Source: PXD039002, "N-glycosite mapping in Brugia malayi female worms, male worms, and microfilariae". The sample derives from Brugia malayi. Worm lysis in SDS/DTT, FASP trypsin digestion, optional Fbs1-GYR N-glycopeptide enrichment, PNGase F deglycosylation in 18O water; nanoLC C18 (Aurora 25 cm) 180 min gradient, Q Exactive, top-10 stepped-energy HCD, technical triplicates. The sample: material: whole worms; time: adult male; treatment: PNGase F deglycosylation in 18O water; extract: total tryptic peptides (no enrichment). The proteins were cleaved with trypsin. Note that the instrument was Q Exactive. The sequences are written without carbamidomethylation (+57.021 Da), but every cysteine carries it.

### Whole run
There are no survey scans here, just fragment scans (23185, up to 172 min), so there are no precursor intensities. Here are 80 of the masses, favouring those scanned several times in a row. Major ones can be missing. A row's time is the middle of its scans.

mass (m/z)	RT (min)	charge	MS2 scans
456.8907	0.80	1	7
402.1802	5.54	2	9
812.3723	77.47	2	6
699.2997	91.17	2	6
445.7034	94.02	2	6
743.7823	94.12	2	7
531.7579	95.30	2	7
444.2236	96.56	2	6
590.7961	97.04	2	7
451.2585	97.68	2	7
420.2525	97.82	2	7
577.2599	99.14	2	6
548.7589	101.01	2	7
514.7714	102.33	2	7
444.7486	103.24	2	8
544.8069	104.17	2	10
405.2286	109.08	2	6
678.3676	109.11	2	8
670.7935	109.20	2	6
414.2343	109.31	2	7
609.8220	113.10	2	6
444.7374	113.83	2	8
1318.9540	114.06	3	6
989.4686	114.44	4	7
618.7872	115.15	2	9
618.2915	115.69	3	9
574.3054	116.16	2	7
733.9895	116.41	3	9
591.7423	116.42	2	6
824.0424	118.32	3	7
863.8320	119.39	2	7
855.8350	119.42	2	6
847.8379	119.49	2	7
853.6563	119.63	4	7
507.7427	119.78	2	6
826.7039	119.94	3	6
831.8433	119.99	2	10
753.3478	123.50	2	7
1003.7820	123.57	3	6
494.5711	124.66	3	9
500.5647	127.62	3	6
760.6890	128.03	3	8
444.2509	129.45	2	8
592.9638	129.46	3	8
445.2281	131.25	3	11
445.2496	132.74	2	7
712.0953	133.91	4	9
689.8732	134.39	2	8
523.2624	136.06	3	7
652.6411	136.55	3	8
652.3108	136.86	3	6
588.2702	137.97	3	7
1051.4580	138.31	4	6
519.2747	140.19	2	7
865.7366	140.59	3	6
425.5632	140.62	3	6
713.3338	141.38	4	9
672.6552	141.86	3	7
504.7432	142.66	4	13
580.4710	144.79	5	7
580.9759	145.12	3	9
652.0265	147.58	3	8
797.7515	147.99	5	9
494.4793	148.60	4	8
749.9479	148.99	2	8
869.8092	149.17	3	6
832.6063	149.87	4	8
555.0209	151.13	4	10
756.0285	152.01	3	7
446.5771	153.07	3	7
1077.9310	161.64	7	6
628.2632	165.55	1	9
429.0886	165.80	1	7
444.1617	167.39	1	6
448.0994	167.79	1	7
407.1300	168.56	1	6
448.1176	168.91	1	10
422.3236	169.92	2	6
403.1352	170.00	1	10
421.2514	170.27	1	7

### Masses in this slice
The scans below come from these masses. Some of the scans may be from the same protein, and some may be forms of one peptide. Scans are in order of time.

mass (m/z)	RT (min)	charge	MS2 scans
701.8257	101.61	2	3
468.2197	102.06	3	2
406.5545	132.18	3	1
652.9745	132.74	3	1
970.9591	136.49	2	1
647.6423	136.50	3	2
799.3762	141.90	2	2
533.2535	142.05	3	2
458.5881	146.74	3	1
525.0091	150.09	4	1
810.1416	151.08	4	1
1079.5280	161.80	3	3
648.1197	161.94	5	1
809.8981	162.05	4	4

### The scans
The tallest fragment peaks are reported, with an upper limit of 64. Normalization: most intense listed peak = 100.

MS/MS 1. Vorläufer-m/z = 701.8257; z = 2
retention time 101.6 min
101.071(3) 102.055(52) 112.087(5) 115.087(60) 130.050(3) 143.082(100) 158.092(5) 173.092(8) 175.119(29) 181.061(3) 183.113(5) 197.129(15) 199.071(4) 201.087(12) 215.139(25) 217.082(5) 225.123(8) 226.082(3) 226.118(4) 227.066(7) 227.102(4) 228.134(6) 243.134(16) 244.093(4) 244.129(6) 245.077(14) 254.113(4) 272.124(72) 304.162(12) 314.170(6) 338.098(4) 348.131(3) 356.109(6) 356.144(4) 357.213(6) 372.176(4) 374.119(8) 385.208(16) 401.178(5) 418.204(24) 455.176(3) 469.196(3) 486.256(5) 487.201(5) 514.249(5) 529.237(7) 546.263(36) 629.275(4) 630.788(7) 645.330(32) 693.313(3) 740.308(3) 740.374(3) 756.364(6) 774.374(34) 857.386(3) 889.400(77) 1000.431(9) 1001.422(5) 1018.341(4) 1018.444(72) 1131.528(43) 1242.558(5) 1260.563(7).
Ranking: {"AAELEDEVQNER": "confident"}
Assignments:
143.082	b2
889.400	y7
1018.444	y8
272.124	b3
115.087	a2
102.055	imm(E)
1131.528	y9
546.263	y4
774.374	y6
645.330	y5
175.119	y1
215.139	internal EL-CO
418.204	y3
243.134	internal EL
385.208	b4
245.077	internal ED
304.162	y2
201.087	internal AE
1000.431	y8-H2O
374.119	internal EDE
225.123	internal EL-H2O
173.092	internal AE-CO
227.066	internal ED-H2O
529.237	y4-NH3
1260.563	y10
630.788	y10^2
357.213	a4
244.129	a3
314.170	internal AEL
356.109	internal EDE-H2O
228.134	internal VQ
756.364	y6-H2O
158.092	y1-NH3
487.201	internal ELED
514.249	b5
401.178	y3-NH3
1001.422	y8-NH3
112.087	imm(R-NH3)
217.082	internal ED-CO
1242.558	y10-H2O
486.256	a5
254.113	b3-H2O
629.275	b6
372.176	internal ELE
244.093	internal NE
226.082	internal NE-H2O
693.313	precursor-NH3^2
101.071	imm(Q)
740.308	b7-H2O
857.386	b8

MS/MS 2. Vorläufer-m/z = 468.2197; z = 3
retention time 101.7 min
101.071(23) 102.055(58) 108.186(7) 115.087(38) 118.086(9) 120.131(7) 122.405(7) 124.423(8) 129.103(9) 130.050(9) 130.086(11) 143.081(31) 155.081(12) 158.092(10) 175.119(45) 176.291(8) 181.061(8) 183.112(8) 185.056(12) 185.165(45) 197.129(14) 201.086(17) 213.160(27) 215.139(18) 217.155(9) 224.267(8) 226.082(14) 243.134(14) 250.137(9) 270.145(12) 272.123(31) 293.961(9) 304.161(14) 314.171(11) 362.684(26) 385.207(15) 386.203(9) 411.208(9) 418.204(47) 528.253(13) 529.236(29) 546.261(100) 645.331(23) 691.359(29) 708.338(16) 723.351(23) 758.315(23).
The same neutral mass as scan 1, in a different charge state and at about the same time. Shared peaks include scan 1's b2, b3, b4, y1, y2, y3, y4 and y5.
Ranking: {"AAELEDEVQNER": "confident"}
Assignments:
546.261	y4
102.055	imm(E)
418.204	y3
175.119	y1
115.087	a2
143.081	b2
272.123	b3
529.236	y4-NH3
645.331	y5
758.315	b7
101.071	imm(Q)
215.139	internal EL-CO
201.086	internal AE
385.207	b4
304.161	y2
243.134	internal EL
528.253	y4-H2O
314.171	internal AEL
158.092	y1-NH3

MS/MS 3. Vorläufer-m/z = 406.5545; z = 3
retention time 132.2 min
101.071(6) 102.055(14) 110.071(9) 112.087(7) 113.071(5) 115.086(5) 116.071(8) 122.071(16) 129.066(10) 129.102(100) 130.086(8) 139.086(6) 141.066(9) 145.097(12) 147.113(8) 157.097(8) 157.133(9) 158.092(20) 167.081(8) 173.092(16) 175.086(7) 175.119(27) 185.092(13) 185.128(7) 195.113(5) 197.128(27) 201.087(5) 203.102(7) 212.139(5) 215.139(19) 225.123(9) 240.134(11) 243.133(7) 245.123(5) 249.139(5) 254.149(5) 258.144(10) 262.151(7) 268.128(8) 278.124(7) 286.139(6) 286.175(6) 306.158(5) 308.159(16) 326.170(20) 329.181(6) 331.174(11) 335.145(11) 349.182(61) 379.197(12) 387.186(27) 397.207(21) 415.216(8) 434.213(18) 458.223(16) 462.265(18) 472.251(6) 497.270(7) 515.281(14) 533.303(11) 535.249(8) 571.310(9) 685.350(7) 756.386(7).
Ranking: {"KEAELNALSSR": "confident"}
Assignments:
349.182	y3
175.119	y1
158.092	y1-NH3
462.265	y4
458.223	b4
102.055	imm(E)
331.174	y3-H2O
240.134	b2-H2O
533.303	y5
258.144	b2
571.310	b5
262.151	y2
756.386	b7
685.350	b6
112.087	imm(R-NH3)
329.181	b3
245.123	y2-NH3

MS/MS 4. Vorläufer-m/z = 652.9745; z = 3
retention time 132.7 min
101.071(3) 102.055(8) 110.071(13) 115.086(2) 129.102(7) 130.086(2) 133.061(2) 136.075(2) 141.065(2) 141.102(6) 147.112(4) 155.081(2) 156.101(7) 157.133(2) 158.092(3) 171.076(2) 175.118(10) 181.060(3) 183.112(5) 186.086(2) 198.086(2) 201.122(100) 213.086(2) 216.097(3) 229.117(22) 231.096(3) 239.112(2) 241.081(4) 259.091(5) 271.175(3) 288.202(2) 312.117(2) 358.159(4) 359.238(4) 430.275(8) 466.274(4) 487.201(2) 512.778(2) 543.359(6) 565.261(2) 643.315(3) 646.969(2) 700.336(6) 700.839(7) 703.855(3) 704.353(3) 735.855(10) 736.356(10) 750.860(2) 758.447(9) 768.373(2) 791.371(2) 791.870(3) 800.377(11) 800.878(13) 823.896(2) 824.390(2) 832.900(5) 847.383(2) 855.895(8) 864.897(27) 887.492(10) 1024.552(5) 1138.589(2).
Ranking: {"DIEEANM(+15.99)NHESQLAALR": "confident"}
Assignments:
201.122	a2
864.897	y15^2
229.117	b2
110.071	imm(H)
800.878	y14^2 13C
800.377	y14^2
175.118	y1
736.356	y13^2 13C
887.492	y8
735.855	y13^2
758.447	y7
855.895	y15-H2O^2
102.055	imm(E)
430.275	y4
700.839	y12^2 13C
543.359	y5
700.336	y12^2
1024.552	y9
832.900	y15-CH4SO^2
259.091	internal EE
241.081	internal EE-H2O
358.159	b3
359.238	y3
643.315	y11^2
101.071	imm(Q)
791.870	y14-NH3^2
704.353	y13-CH4SO^2 13C
271.175	y2-NH3
216.097	internal SQ
158.092	y1-NH3
231.096	internal EE-CO
703.855	y13-CH4SO^2
198.086	internal SQ-H2O
791.371	y14-H2O^2
288.202	y2
512.778	y9^2
768.373	y14-CH4SO^2
1138.589	y10
487.201	b4
646.969	precursor-H2O^3
186.086	internal AN

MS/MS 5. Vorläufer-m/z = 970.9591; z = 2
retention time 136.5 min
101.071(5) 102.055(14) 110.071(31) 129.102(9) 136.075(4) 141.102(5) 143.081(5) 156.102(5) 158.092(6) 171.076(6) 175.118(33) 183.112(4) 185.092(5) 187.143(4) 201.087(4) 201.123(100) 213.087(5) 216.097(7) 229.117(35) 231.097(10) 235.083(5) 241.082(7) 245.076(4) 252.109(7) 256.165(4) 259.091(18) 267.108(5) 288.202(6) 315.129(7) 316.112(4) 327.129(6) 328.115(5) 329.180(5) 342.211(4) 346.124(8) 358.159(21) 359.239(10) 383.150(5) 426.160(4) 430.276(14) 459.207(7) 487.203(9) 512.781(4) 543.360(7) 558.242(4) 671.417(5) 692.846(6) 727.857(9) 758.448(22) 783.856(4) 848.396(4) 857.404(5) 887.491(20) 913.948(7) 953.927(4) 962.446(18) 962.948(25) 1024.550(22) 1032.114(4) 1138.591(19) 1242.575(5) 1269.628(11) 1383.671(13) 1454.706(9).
Relative to scan 4, the neutral mass is about 16.00 Da lighter. The peaks in common include that scan's y3, y4, y5, y7, y8, y9, y9^2 and y10. Moved by the same mass, divided by the ion's charge: scan 4's y13^2 to 727.857.
Ranking: {"DIEEANMNHESQLAALR": "confident"}
Assignments:
201.123	a2
229.117	b2
175.118	y1
110.071	imm(H)
962.948	precursor-NH3^2 13C
758.448	y7
1024.550	y9
358.159	b3
887.491	y8
1138.591	y10
962.446	precursor-NH3^2
259.091	internal EE
430.276	y4
102.055	imm(E)
1383.671	y12
1269.628	y11
359.239	y3
231.097	internal EE-CO
487.203	b4
727.857	y13^2
1454.706	y13
543.360	y5
252.109	internal NH
459.207	a4
241.082	internal EE-H2O
216.097	internal SQ
315.129	internal EAN
158.092	y1-NH3
288.202	y2
267.108	internal HE
143.081	internal AA
671.417	y6
329.180	internal SQL
383.150	internal MNH
101.071	imm(Q)
256.165	internal LAA
512.781	y9^2
558.242	b5
201.087	internal EA
342.211	y3-NH3
783.856	y14-NH3^2
848.396	y15-NH3^2

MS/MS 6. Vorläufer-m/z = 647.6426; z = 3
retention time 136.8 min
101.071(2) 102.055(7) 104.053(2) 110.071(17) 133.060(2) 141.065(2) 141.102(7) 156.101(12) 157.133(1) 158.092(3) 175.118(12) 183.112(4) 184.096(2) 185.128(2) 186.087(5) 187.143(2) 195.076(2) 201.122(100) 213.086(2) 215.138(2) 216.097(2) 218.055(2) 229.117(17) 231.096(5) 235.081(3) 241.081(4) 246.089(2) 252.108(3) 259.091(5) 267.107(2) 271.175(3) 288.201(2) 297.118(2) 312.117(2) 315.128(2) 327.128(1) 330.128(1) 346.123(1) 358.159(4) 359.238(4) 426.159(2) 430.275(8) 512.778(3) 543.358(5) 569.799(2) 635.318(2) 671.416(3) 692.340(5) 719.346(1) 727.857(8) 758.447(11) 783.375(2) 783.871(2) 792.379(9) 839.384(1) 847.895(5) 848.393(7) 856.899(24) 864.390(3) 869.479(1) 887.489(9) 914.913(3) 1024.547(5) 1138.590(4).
The same neutral mass as scan 5, at another charge and at about the same time. The peaks in common include that scan's y5, y6, y7, y8, y9, y9^2, y10 and y13^2.
Ranking: {"DIEEANMNHESQLAALR": "confident"}
Assignments:
201.122	a2
856.899	y15^2
229.117	b2
110.071	imm(H)
175.118	y1
758.447	y7
792.379	y14^2
887.489	y8
727.857	y13^2
430.275	y4
848.393	y15-NH3^2
102.055	imm(E)
259.091	internal EE
1024.547	y9
231.096	internal EE-CO
543.358	y5
847.895	y15-H2O^2
692.340	y12^2
186.087	internal AN
359.238	y3
241.081	internal EE-H2O
358.159	b3
1138.590	y10
512.778	y9^2
252.108	internal NH
158.092	y1-NH3
671.416	y6
271.175	y2-NH3
216.097	internal SQ
101.071	imm(Q)
288.201	y2
267.107	internal HE
783.871	y14-NH3^2
569.799	y10^2
297.118	internal EAN-H2O
104.053	imm(M)
635.318	y11^2
783.375	y14-H2O^2
312.117	internal EEA-H2O
185.128	internal LA
246.089	internal NM
315.128	internal EAN
719.346	y13-NH3^2
869.479	y8-H2O
157.133	internal LA-CO
330.128	internal EEA

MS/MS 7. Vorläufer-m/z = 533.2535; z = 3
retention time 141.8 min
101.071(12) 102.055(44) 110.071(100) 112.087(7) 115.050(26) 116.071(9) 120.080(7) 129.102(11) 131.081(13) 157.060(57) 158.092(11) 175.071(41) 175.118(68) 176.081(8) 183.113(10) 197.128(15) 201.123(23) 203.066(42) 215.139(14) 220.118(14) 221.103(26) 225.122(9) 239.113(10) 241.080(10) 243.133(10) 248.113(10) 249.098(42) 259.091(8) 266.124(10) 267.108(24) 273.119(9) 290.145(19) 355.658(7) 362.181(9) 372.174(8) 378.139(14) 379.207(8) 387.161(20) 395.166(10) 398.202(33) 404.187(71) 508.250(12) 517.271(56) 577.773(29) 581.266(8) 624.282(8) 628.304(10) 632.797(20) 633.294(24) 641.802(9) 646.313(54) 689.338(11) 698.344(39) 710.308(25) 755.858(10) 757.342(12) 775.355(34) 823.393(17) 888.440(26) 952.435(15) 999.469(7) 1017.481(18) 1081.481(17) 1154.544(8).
Ranking: {"SDIQHELEELNDR": "confident"}
Assignments:
110.071	imm(H)
404.187	y3
175.118	y1
517.271	y4
646.313	y5
102.055	imm(E)
203.066	b2
249.098	internal HE-H2O
175.071	a2
698.344	y11^2
775.355	y6
577.773	y9^2
888.440	y7
710.308	b6
633.294	y10-NH3^2
267.108	internal HE
632.797	y10-H2O^2
387.161	y3-NH3
290.145	y2
1017.481	y8
823.393	b7
1081.481	b9
952.435	b8
215.139	internal EL-CO
508.250	internal IQHE
101.071	imm(Q)
757.342	y6-H2O
689.338	y11-H2O^2
158.092	y1-NH3
755.858	y12^2
266.124	internal QH
243.133	internal EL
241.080	internal EE-H2O
395.166	internal QHE
628.304	y5-H2O
239.113	internal HE-CO
641.802	y10^2
225.122	internal EL-H2O
273.119	y2-NH3
259.091	internal EE
581.266	b5
1154.544	y9
379.207	internal IQH
372.174	internal ELE
999.469	y8-H2O
355.658	b6^2
112.087	imm(R-NH3)

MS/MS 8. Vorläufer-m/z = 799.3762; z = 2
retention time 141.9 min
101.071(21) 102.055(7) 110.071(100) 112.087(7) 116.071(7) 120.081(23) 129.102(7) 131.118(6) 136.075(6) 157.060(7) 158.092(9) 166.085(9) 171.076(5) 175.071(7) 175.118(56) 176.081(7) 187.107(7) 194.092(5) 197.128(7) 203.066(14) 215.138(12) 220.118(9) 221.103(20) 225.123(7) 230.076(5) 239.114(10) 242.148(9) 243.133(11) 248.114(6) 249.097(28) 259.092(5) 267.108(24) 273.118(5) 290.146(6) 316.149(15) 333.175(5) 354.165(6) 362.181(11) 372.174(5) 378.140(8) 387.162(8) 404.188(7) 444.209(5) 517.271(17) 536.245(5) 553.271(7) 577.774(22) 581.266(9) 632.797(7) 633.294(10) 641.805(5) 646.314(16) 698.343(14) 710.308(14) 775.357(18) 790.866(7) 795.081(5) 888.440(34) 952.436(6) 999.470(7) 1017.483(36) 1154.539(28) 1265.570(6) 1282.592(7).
The same neutral mass as scan 7, at another charge and at about the same time. Shared peaks include scan 7's y5, y6, y7, y8, y9, y9^2, y10^2 and y11^2.
Ranking: {"SDIQHELEELNDR": "confident"}
Assignments:
110.071	imm(H)
175.118	y1
1017.483	y8
888.440	y7
1154.539	y9
249.097	internal HE-H2O
267.108	internal HE
577.774	y9^2
101.071	imm(Q)
775.357	y6
517.271	y4
646.314	y5
316.149	b3
203.066	b2
710.308	b6
698.343	y11^2
215.138	internal EL-CO
243.133	internal EL
633.294	y10-NH3^2
239.114	internal HE-CO
242.148	internal IQ
158.092	y1-NH3
581.266	b5
387.162	y3-NH3
175.071	a2
102.055	imm(E)
790.866	precursor-NH3^2
999.470	y8-H2O
112.087	imm(R-NH3)
632.797	y10-H2O^2
1282.592	y10
225.123	internal EL-H2O
553.271	a5
404.188	y3
290.146	y2
354.165	internal ELE-H2O
1265.570	y10-NH3
952.436	b8
259.092	internal EE
372.174	internal ELE
444.209	b4
230.076	internal ND
641.805	y10^2
273.118	y2-NH3

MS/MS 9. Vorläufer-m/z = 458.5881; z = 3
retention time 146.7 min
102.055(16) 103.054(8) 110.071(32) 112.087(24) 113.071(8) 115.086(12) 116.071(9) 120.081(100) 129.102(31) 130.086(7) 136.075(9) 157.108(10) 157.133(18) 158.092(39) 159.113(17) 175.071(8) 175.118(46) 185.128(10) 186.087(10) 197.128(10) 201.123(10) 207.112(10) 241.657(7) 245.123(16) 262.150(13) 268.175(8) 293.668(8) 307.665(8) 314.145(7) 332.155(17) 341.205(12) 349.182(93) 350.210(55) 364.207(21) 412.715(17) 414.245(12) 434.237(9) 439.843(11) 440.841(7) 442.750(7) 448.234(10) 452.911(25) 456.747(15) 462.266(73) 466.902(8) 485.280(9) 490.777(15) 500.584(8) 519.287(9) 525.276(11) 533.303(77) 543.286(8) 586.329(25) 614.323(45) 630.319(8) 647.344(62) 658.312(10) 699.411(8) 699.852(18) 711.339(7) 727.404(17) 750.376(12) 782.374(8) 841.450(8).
Relative to scan 3, the neutral mass is about 156.10 Da heavier. Shared peaks include that scan's y1, y2, y3, y4 and y5. Shifted by that mass: that scan's b2 to 414.245 (b3 here), b3 to 485.280 (b4 here), b4 to 614.323 (b5 here), b5 to 727.404 (b6 here), b6 to 841.450 (b7 here).
Ranking: {"RKEAELNALSSR": "confident"}
Assignments:
349.182	y3
533.303	y5
462.266	y4
647.344	y6
175.118	y1
614.323	b5
158.092	y1-NH3
452.911	precursor-NH3^3
586.329	a5
112.087	imm(R-NH3)
364.207	b6^2
157.133	internal AL-CO
332.155	y3-NH3
412.715	b7-NH3^2
727.404	b6
102.055	imm(E)
245.123	y2-NH3
456.747	b8^2
262.150	y2
414.245	b3
157.108	y1-H2O
186.087	internal NA
185.128	internal AL
448.234	b8-NH3^2
201.123	internal LS
485.280	b4
268.175	b2-NH3
307.665	b5^2
699.411	a6
841.450	b7
630.319	y6-NH3
175.071	internal SS

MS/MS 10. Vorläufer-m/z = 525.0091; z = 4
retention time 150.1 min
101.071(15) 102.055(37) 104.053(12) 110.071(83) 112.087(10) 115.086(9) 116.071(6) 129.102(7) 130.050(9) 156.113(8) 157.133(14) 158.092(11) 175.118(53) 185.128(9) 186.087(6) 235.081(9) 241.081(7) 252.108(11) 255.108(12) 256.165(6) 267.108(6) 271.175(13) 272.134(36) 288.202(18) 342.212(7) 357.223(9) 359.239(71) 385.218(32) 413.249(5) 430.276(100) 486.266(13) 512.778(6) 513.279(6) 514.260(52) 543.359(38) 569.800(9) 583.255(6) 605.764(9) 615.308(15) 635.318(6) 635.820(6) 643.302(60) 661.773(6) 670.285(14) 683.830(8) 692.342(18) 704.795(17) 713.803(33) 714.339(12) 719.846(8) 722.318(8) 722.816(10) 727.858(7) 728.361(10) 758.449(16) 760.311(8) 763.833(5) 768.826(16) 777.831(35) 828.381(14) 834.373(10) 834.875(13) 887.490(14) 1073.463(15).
Relative to scan 6, the neutral mass is about 156.10 Da heavier. Shared peaks include that scan's y5, y7, y8, y9^2, y10^2, y11^2, y12^2 and y13^2. Moved by the same mass: that scan's b2 to 385.218 (b3 here), b3 to 514.260 (b4 here).
Ranking: {"RDIEEANMNHESQLAALR": "confident"}
Assignments:
430.276	y4
110.071	imm(H)
359.239	y3
643.302	b5
175.118	y1
514.260	b4
543.359	y5
102.055	imm(E)
272.134	b2
777.831	b13^2
713.803	b12^2
385.218	b3
288.202	y2
692.342	y12^2
704.795	b12-H2O^2
758.449	y7
768.826	b13-H2O^2
1073.463	b9
101.071	imm(Q)
615.308	a5
887.490	y8
828.381	b7
157.133	internal LA-CO
670.285	b11^2
486.266	a4
834.875	b14^2 13C
271.175	y2-NH3
104.053	imm(M)
255.108	b2-NH3
714.339	b6
252.108	internal NH
158.092	y1-NH3
112.087	imm(R-NH3)
728.361	y13^2 13C
834.373	b14^2
185.128	internal LA
569.800	y10^2
605.764	b10^2
357.223	a3
683.830	y12-NH3^2
342.212	y3-NH3
727.858	y13^2
635.820	y11^2 13C
256.165	internal LAA
513.279	y9^2 13C
661.773	b11-NH3^2
267.108	internal HE
186.087	internal AN
512.778	y9^2
635.318	y11^2
413.249	y4-NH3

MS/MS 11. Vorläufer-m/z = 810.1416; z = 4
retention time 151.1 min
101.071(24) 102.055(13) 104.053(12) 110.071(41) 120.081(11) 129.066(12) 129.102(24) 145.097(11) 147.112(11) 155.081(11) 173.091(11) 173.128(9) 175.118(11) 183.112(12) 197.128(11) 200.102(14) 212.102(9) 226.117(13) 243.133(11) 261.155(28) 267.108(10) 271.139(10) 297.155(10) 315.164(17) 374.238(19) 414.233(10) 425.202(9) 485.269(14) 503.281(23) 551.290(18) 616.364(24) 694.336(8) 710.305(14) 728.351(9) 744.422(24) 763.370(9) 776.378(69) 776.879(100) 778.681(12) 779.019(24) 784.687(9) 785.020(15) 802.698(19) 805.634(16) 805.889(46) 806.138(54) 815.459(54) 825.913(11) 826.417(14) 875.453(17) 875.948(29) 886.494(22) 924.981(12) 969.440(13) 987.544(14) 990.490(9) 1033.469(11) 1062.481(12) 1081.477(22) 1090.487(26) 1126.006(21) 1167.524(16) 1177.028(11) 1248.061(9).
Ranking: {"SDIQHELEELN(+0.98)DRLDEQGGATAAQIEINK": "probable"}
Assignments:
806.138	precursor-NH3^4 13C
815.459	y7
805.889	precursor-NH3^4
110.071	imm(H)
261.155	y2
1090.487	b19^2
129.102	y1-H2O
616.364	y5
101.071	imm(Q)
744.422	y6
503.281	y4
886.494	y8
1081.477	b9
1126.006	b20^2
374.238	y3
315.164	internal ATAA
805.634	precursor-H2O^4
1167.524	b21-H2O^2
785.020	b21^3 13C
987.544	y9
710.305	b6
485.269	y4-H2O
969.440	b16^2
102.055	imm(E)
1033.469	b17^2
147.112	y1
271.139	internal AAQ
784.687	b21^3

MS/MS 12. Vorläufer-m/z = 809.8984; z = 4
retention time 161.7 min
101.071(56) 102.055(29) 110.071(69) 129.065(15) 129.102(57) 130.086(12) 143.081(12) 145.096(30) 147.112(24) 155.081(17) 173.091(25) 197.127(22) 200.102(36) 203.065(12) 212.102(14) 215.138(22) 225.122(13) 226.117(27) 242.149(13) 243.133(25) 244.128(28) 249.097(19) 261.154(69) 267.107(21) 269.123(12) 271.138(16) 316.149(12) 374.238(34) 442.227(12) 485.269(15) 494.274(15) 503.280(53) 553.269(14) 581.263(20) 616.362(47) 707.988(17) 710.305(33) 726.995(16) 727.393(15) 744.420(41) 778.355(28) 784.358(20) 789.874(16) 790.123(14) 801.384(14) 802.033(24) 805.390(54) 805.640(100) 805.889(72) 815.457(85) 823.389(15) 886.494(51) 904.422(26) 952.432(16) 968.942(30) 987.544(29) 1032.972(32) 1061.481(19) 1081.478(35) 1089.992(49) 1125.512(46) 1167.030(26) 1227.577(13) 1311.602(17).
Relative to scan 11, the neutral mass is about 0.97 Da lighter. Shared peaks include scan 11's y2, y3, y4, y5, y6, y7, y8 and y9. Shifted by that mass, divided by the ion's charge: scan 11's b16^2 to 968.942, b17^2 to 1032.972, b19^2 to 1089.992, b20^2 to 1125.512, b21^3 to 784.358.
Ranking: {"SDIQHELEELNDRLDEQGGATAAQIEINK": "confident"}
Assignments:
805.640	precursor-NH3^4
815.457	y7
805.889	precursor-NH3^4 13C
261.154	y2
110.071	imm(H)
129.102	y1-H2O
101.071	imm(Q)
805.390	y22^3
503.280	y4
886.494	y8
1089.992	b19^2
616.362	y5
1125.512	b20^2
744.420	y6
200.102	internal AQ
1081.478	b9
374.238	y3
710.305	b6
1032.972	b17^2
968.942	b16^2
145.096	internal AT-CO
102.055	imm(E)
987.544	y9
244.128	y2-NH3
904.422	b15^2
1167.030	b21-H2O^2
173.091	internal AT
243.133	internal EL
147.112	y1
215.138	internal EL-CO
267.107	internal HE
581.263	b5
784.358	b21^3
1061.481	b18^2
249.097	internal HE-H2O
155.081	internal AT-H2O
707.988	b18^3
726.995	b19^3
952.432	b8
271.138	internal AAQ
494.274	y9^2
129.065	internal GA
823.389	b7
727.393	y6-NH3
485.269	y4-H2O
553.269	a5
242.149	internal IQ
225.122	internal EL-H2O
203.065	b2
316.149	b3
442.227	internal AQIE
143.081	internal AA
130.086	y1-NH3

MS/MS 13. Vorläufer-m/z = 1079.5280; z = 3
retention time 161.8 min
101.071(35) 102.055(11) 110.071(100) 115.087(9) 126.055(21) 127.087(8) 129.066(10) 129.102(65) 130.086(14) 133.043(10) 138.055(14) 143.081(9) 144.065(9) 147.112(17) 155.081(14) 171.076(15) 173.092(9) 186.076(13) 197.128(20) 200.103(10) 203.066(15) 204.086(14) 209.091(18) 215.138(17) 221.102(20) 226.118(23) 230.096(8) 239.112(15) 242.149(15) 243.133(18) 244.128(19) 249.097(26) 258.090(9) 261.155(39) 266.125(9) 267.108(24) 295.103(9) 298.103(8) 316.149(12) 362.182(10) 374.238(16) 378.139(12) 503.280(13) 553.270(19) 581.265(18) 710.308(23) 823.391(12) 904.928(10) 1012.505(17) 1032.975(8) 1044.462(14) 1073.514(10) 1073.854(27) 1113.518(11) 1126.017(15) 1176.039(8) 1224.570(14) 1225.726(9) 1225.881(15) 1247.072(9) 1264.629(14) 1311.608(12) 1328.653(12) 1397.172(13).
Same neutral mass as scan 12, in a different charge state and at about the same time. Recurring here: scan 12's b5, b6, b7, b17^2, y1, y2, y3 and y4.
Ranking: {"SDIQHELEELNDRLDEQGGATAAQIEINK": "probable"}
Assignments:
110.071	imm(H)
129.102	y1-H2O
261.155	y2
101.071	imm(Q)
1073.854	precursor-NH3^3
710.308	b6
553.270	a5
244.128	y2-NH3
581.265	b5
147.112	y1
374.238	y3
203.066	b2
130.086	y1-NH3
1397.172	y25^2
503.280	y4
316.149	b3
1328.653	y24^2
823.391	b7
102.055	imm(E)
1073.514	precursor-H2O^3
1247.072	b23^2
1176.039	b21^2
1032.975	b17^2

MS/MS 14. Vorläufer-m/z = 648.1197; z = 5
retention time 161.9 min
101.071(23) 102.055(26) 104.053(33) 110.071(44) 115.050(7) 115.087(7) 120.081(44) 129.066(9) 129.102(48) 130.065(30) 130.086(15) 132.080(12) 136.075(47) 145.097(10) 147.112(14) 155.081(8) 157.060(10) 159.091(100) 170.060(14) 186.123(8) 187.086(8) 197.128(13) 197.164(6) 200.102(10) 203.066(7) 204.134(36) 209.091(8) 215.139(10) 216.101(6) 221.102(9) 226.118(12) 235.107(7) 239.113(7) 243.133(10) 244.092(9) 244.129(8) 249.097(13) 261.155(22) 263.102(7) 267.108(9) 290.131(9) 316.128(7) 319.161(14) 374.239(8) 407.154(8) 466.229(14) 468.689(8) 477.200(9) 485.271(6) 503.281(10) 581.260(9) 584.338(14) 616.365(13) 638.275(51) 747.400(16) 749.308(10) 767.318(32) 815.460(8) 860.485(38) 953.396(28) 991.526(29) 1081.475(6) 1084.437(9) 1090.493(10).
The same neutral mass as scan 13, in a different charge state and at about the same time. The peaks in common include scan 13's b2, b5, y1, y2, y3 and y4.
Ranking: {"SDIQHELEELNDRLDEQGGATAAQIEINK": "probable"}
Assignments:
129.102	y1-H2O
110.071	imm(H)
102.055	imm(E)
101.071	imm(Q)
261.155	y2
130.086	y1-NH3
147.112	y1
616.365	y5
503.281	y4
581.260	b5
374.239	y3
815.460	y7
244.129	y2-NH3
203.066	b2
485.271	y4-H2O
1081.475	b9
Looks chimeric with: KLVNEYLMWEGDFDGK (3+), giving y2 204.134, y3 319.161, y4 466.229, b5 584.338, y6 638.275, b6 747.400, y7 767.318, b7 860.485, y8 953.396, b8 991.526, y9 1084.437

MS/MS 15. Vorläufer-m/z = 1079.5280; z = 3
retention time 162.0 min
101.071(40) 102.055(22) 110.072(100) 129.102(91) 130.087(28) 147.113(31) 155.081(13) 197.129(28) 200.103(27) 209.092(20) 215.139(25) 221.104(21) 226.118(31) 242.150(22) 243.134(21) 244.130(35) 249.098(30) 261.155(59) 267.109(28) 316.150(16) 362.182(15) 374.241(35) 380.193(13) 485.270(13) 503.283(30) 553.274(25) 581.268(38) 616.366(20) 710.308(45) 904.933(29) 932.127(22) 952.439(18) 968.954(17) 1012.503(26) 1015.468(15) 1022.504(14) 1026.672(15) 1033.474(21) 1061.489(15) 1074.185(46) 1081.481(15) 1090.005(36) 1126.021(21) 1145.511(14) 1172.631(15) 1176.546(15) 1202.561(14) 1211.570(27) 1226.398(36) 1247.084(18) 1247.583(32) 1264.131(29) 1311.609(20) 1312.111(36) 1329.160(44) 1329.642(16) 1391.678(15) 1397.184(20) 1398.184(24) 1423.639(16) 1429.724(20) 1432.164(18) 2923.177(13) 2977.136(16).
Same precursor as scan 13 and at about the same time. Shared peaks include that scan's b5, b6, b23^2, y1, y2, y3, y4 and y25^2.
Ranking: {"SDIQHELEELNDRLDEQGGATAAQIEINK": "confident"}
Assignments:
110.072	imm(H)
129.102	y1-H2O
261.155	y2
710.308	b6
101.071	imm(Q)
581.268	b5
1090.005	b19^2
374.241	y3
244.130	y2-NH3
1247.583	b23^2 13C
147.113	y1
503.283	y4
249.098	internal HE-H2O
1264.131	y23^2
267.109	internal HE
130.087	y1-NH3
200.103	internal AQ
1211.570	b22^2
215.139	internal EL-CO
553.274	a5
242.150	internal IQ
102.055	imm(E)
243.134	internal EL
1429.724	y14
1397.184	y25^2
616.366	y5
1432.164	b26^2
1247.084	b23^2
952.439	b8
968.954	b16^2
1423.639	b12
316.150	b3
1176.546	b10-H2O
1081.481	b9
1172.631	y12
1061.489	b18^2
362.182	internal HEL-H2O
1202.561	b22-H2O^2
485.270	y4-H2O
380.193	internal HEL

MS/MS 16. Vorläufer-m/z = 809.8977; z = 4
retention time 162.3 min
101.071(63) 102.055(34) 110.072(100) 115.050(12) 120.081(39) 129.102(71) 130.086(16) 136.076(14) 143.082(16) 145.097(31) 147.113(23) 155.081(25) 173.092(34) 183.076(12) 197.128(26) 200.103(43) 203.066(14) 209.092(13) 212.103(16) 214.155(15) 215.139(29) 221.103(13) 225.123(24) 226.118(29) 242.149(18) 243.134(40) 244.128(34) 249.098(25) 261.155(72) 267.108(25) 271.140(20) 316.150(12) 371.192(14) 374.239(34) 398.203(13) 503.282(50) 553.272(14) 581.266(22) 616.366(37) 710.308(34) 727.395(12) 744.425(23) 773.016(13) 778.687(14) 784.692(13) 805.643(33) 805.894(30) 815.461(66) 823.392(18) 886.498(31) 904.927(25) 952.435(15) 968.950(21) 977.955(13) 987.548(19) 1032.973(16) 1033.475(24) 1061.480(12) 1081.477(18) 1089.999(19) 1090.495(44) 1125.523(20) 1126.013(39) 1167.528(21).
The same neutral mass as scan 14, at another charge and at about the same time. Shared peaks include scan 14's b5, b9, y1, y2, y3, y4, y5 and y7.
Ranking: {"SDIQHELEELNDRLDEQGGATAAQIEINK": "confident"}
Assignments:
110.072	imm(H)
261.155	y2
129.102	y1-H2O
815.461	y7
101.071	imm(Q)
503.282	y4
1090.495	b19^2 13C
200.103	internal AQ
243.134	internal EL
616.366	y5
173.092	internal AT
374.239	y3
244.128	y2-NH3
710.308	b6
102.055	imm(E)
805.643	precursor-NH3^4
145.097	internal AT-CO
886.498	y8
805.894	precursor-NH3^4 13C
215.139	internal EL-CO
249.098	internal HE-H2O
155.081	internal AT-H2O
267.108	internal HE
1033.475	b17^2 13C
225.123	internal EL-H2O
147.113	y1
744.425	y6
581.266	b5
968.950	b16^2
1167.528	b21-NH3^2
1125.523	b20^2
271.140	internal AAQ
1089.999	b19^2
987.548	y9
1081.477	b9
823.392	b7
242.149	internal IQ
143.082	internal AA
1032.973	b17^2
130.086	y1-NH3
214.155	internal IQ-CO
952.435	b8
203.066	b2
371.192	internal QIE
553.272	a5
316.150	b3
727.395	y6-NH3
115.050	internal GG
1061.480	b18^2

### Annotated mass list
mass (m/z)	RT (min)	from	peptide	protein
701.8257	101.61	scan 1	AAELEDEVQNER	Myosin heavy chain B (MHC B), putative (A0A4E9FJB5)
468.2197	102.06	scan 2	AAELEDEVQNER	Myosin heavy chain B (MHC B), putative (A0A4E9FJB5)
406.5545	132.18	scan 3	KEAELNALSSR	Myosin heavy chain B (MHC B), putative (A0A4E9FJB5)
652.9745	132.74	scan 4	DIEEANM(+15.99)NHESQLAALR	Myosin heavy chain B (MHC B), putative (A0A4E9FJB5)
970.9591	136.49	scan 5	DIEEANMNHESQLAALR	Myosin heavy chain B (MHC B), putative (A0A4E9FJB5)
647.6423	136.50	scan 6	DIEEANMNHESQLAALR	Myosin heavy chain B (MHC B), putative (A0A4E9FJB5)
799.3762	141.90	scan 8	SDIQHELEELNDR	Myosin heavy chain B (MHC B), putative (A0A4E9FJB5)
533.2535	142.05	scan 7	SDIQHELEELNDR	Myosin heavy chain B (MHC B), putative (A0A4E9FJB5)
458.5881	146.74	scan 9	RKEAELNALSSR	Myosin heavy chain B (MHC B), putative (A0A4E9FJB5)
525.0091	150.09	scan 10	RDIEEANMNHESQLAALR	Myosin heavy chain B (MHC B), putative (A0A4E9FJB5)
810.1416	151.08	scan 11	SDIQHELEELN(+0.98)DRLDEQGGATAAQIEINK	Myosin heavy chain B (MHC B), putative (A0A4E9FJB5)
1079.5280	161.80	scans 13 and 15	SDIQHELEELNDRLDEQGGATAAQIEINK	Myosin heavy chain B (MHC B), putative (A0A4E9FJB5)
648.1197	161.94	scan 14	SDIQHELEELNDRLDEQGGATAAQIEINK	Myosin heavy chain B (MHC B), putative (A0A4E9FJB5)
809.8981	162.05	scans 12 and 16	SDIQHELEELNDRLDEQGGATAAQIEINK	Myosin heavy chain B (MHC B), putative (A0A4E9FJB5)

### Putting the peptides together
- Scans 1, 2, 3, 4, 5, 6, 7, 8, 9, 10, 11, 12, 13, 14, 15 and 16: 7 peptides of Myosin heavy chain B (MHC B), putative (Bm3307, A0A4E9FJB5). These scans cover residues 1096-1107, 1129-1140, 1151-1179 and 1190-1207 of its 1970 residues.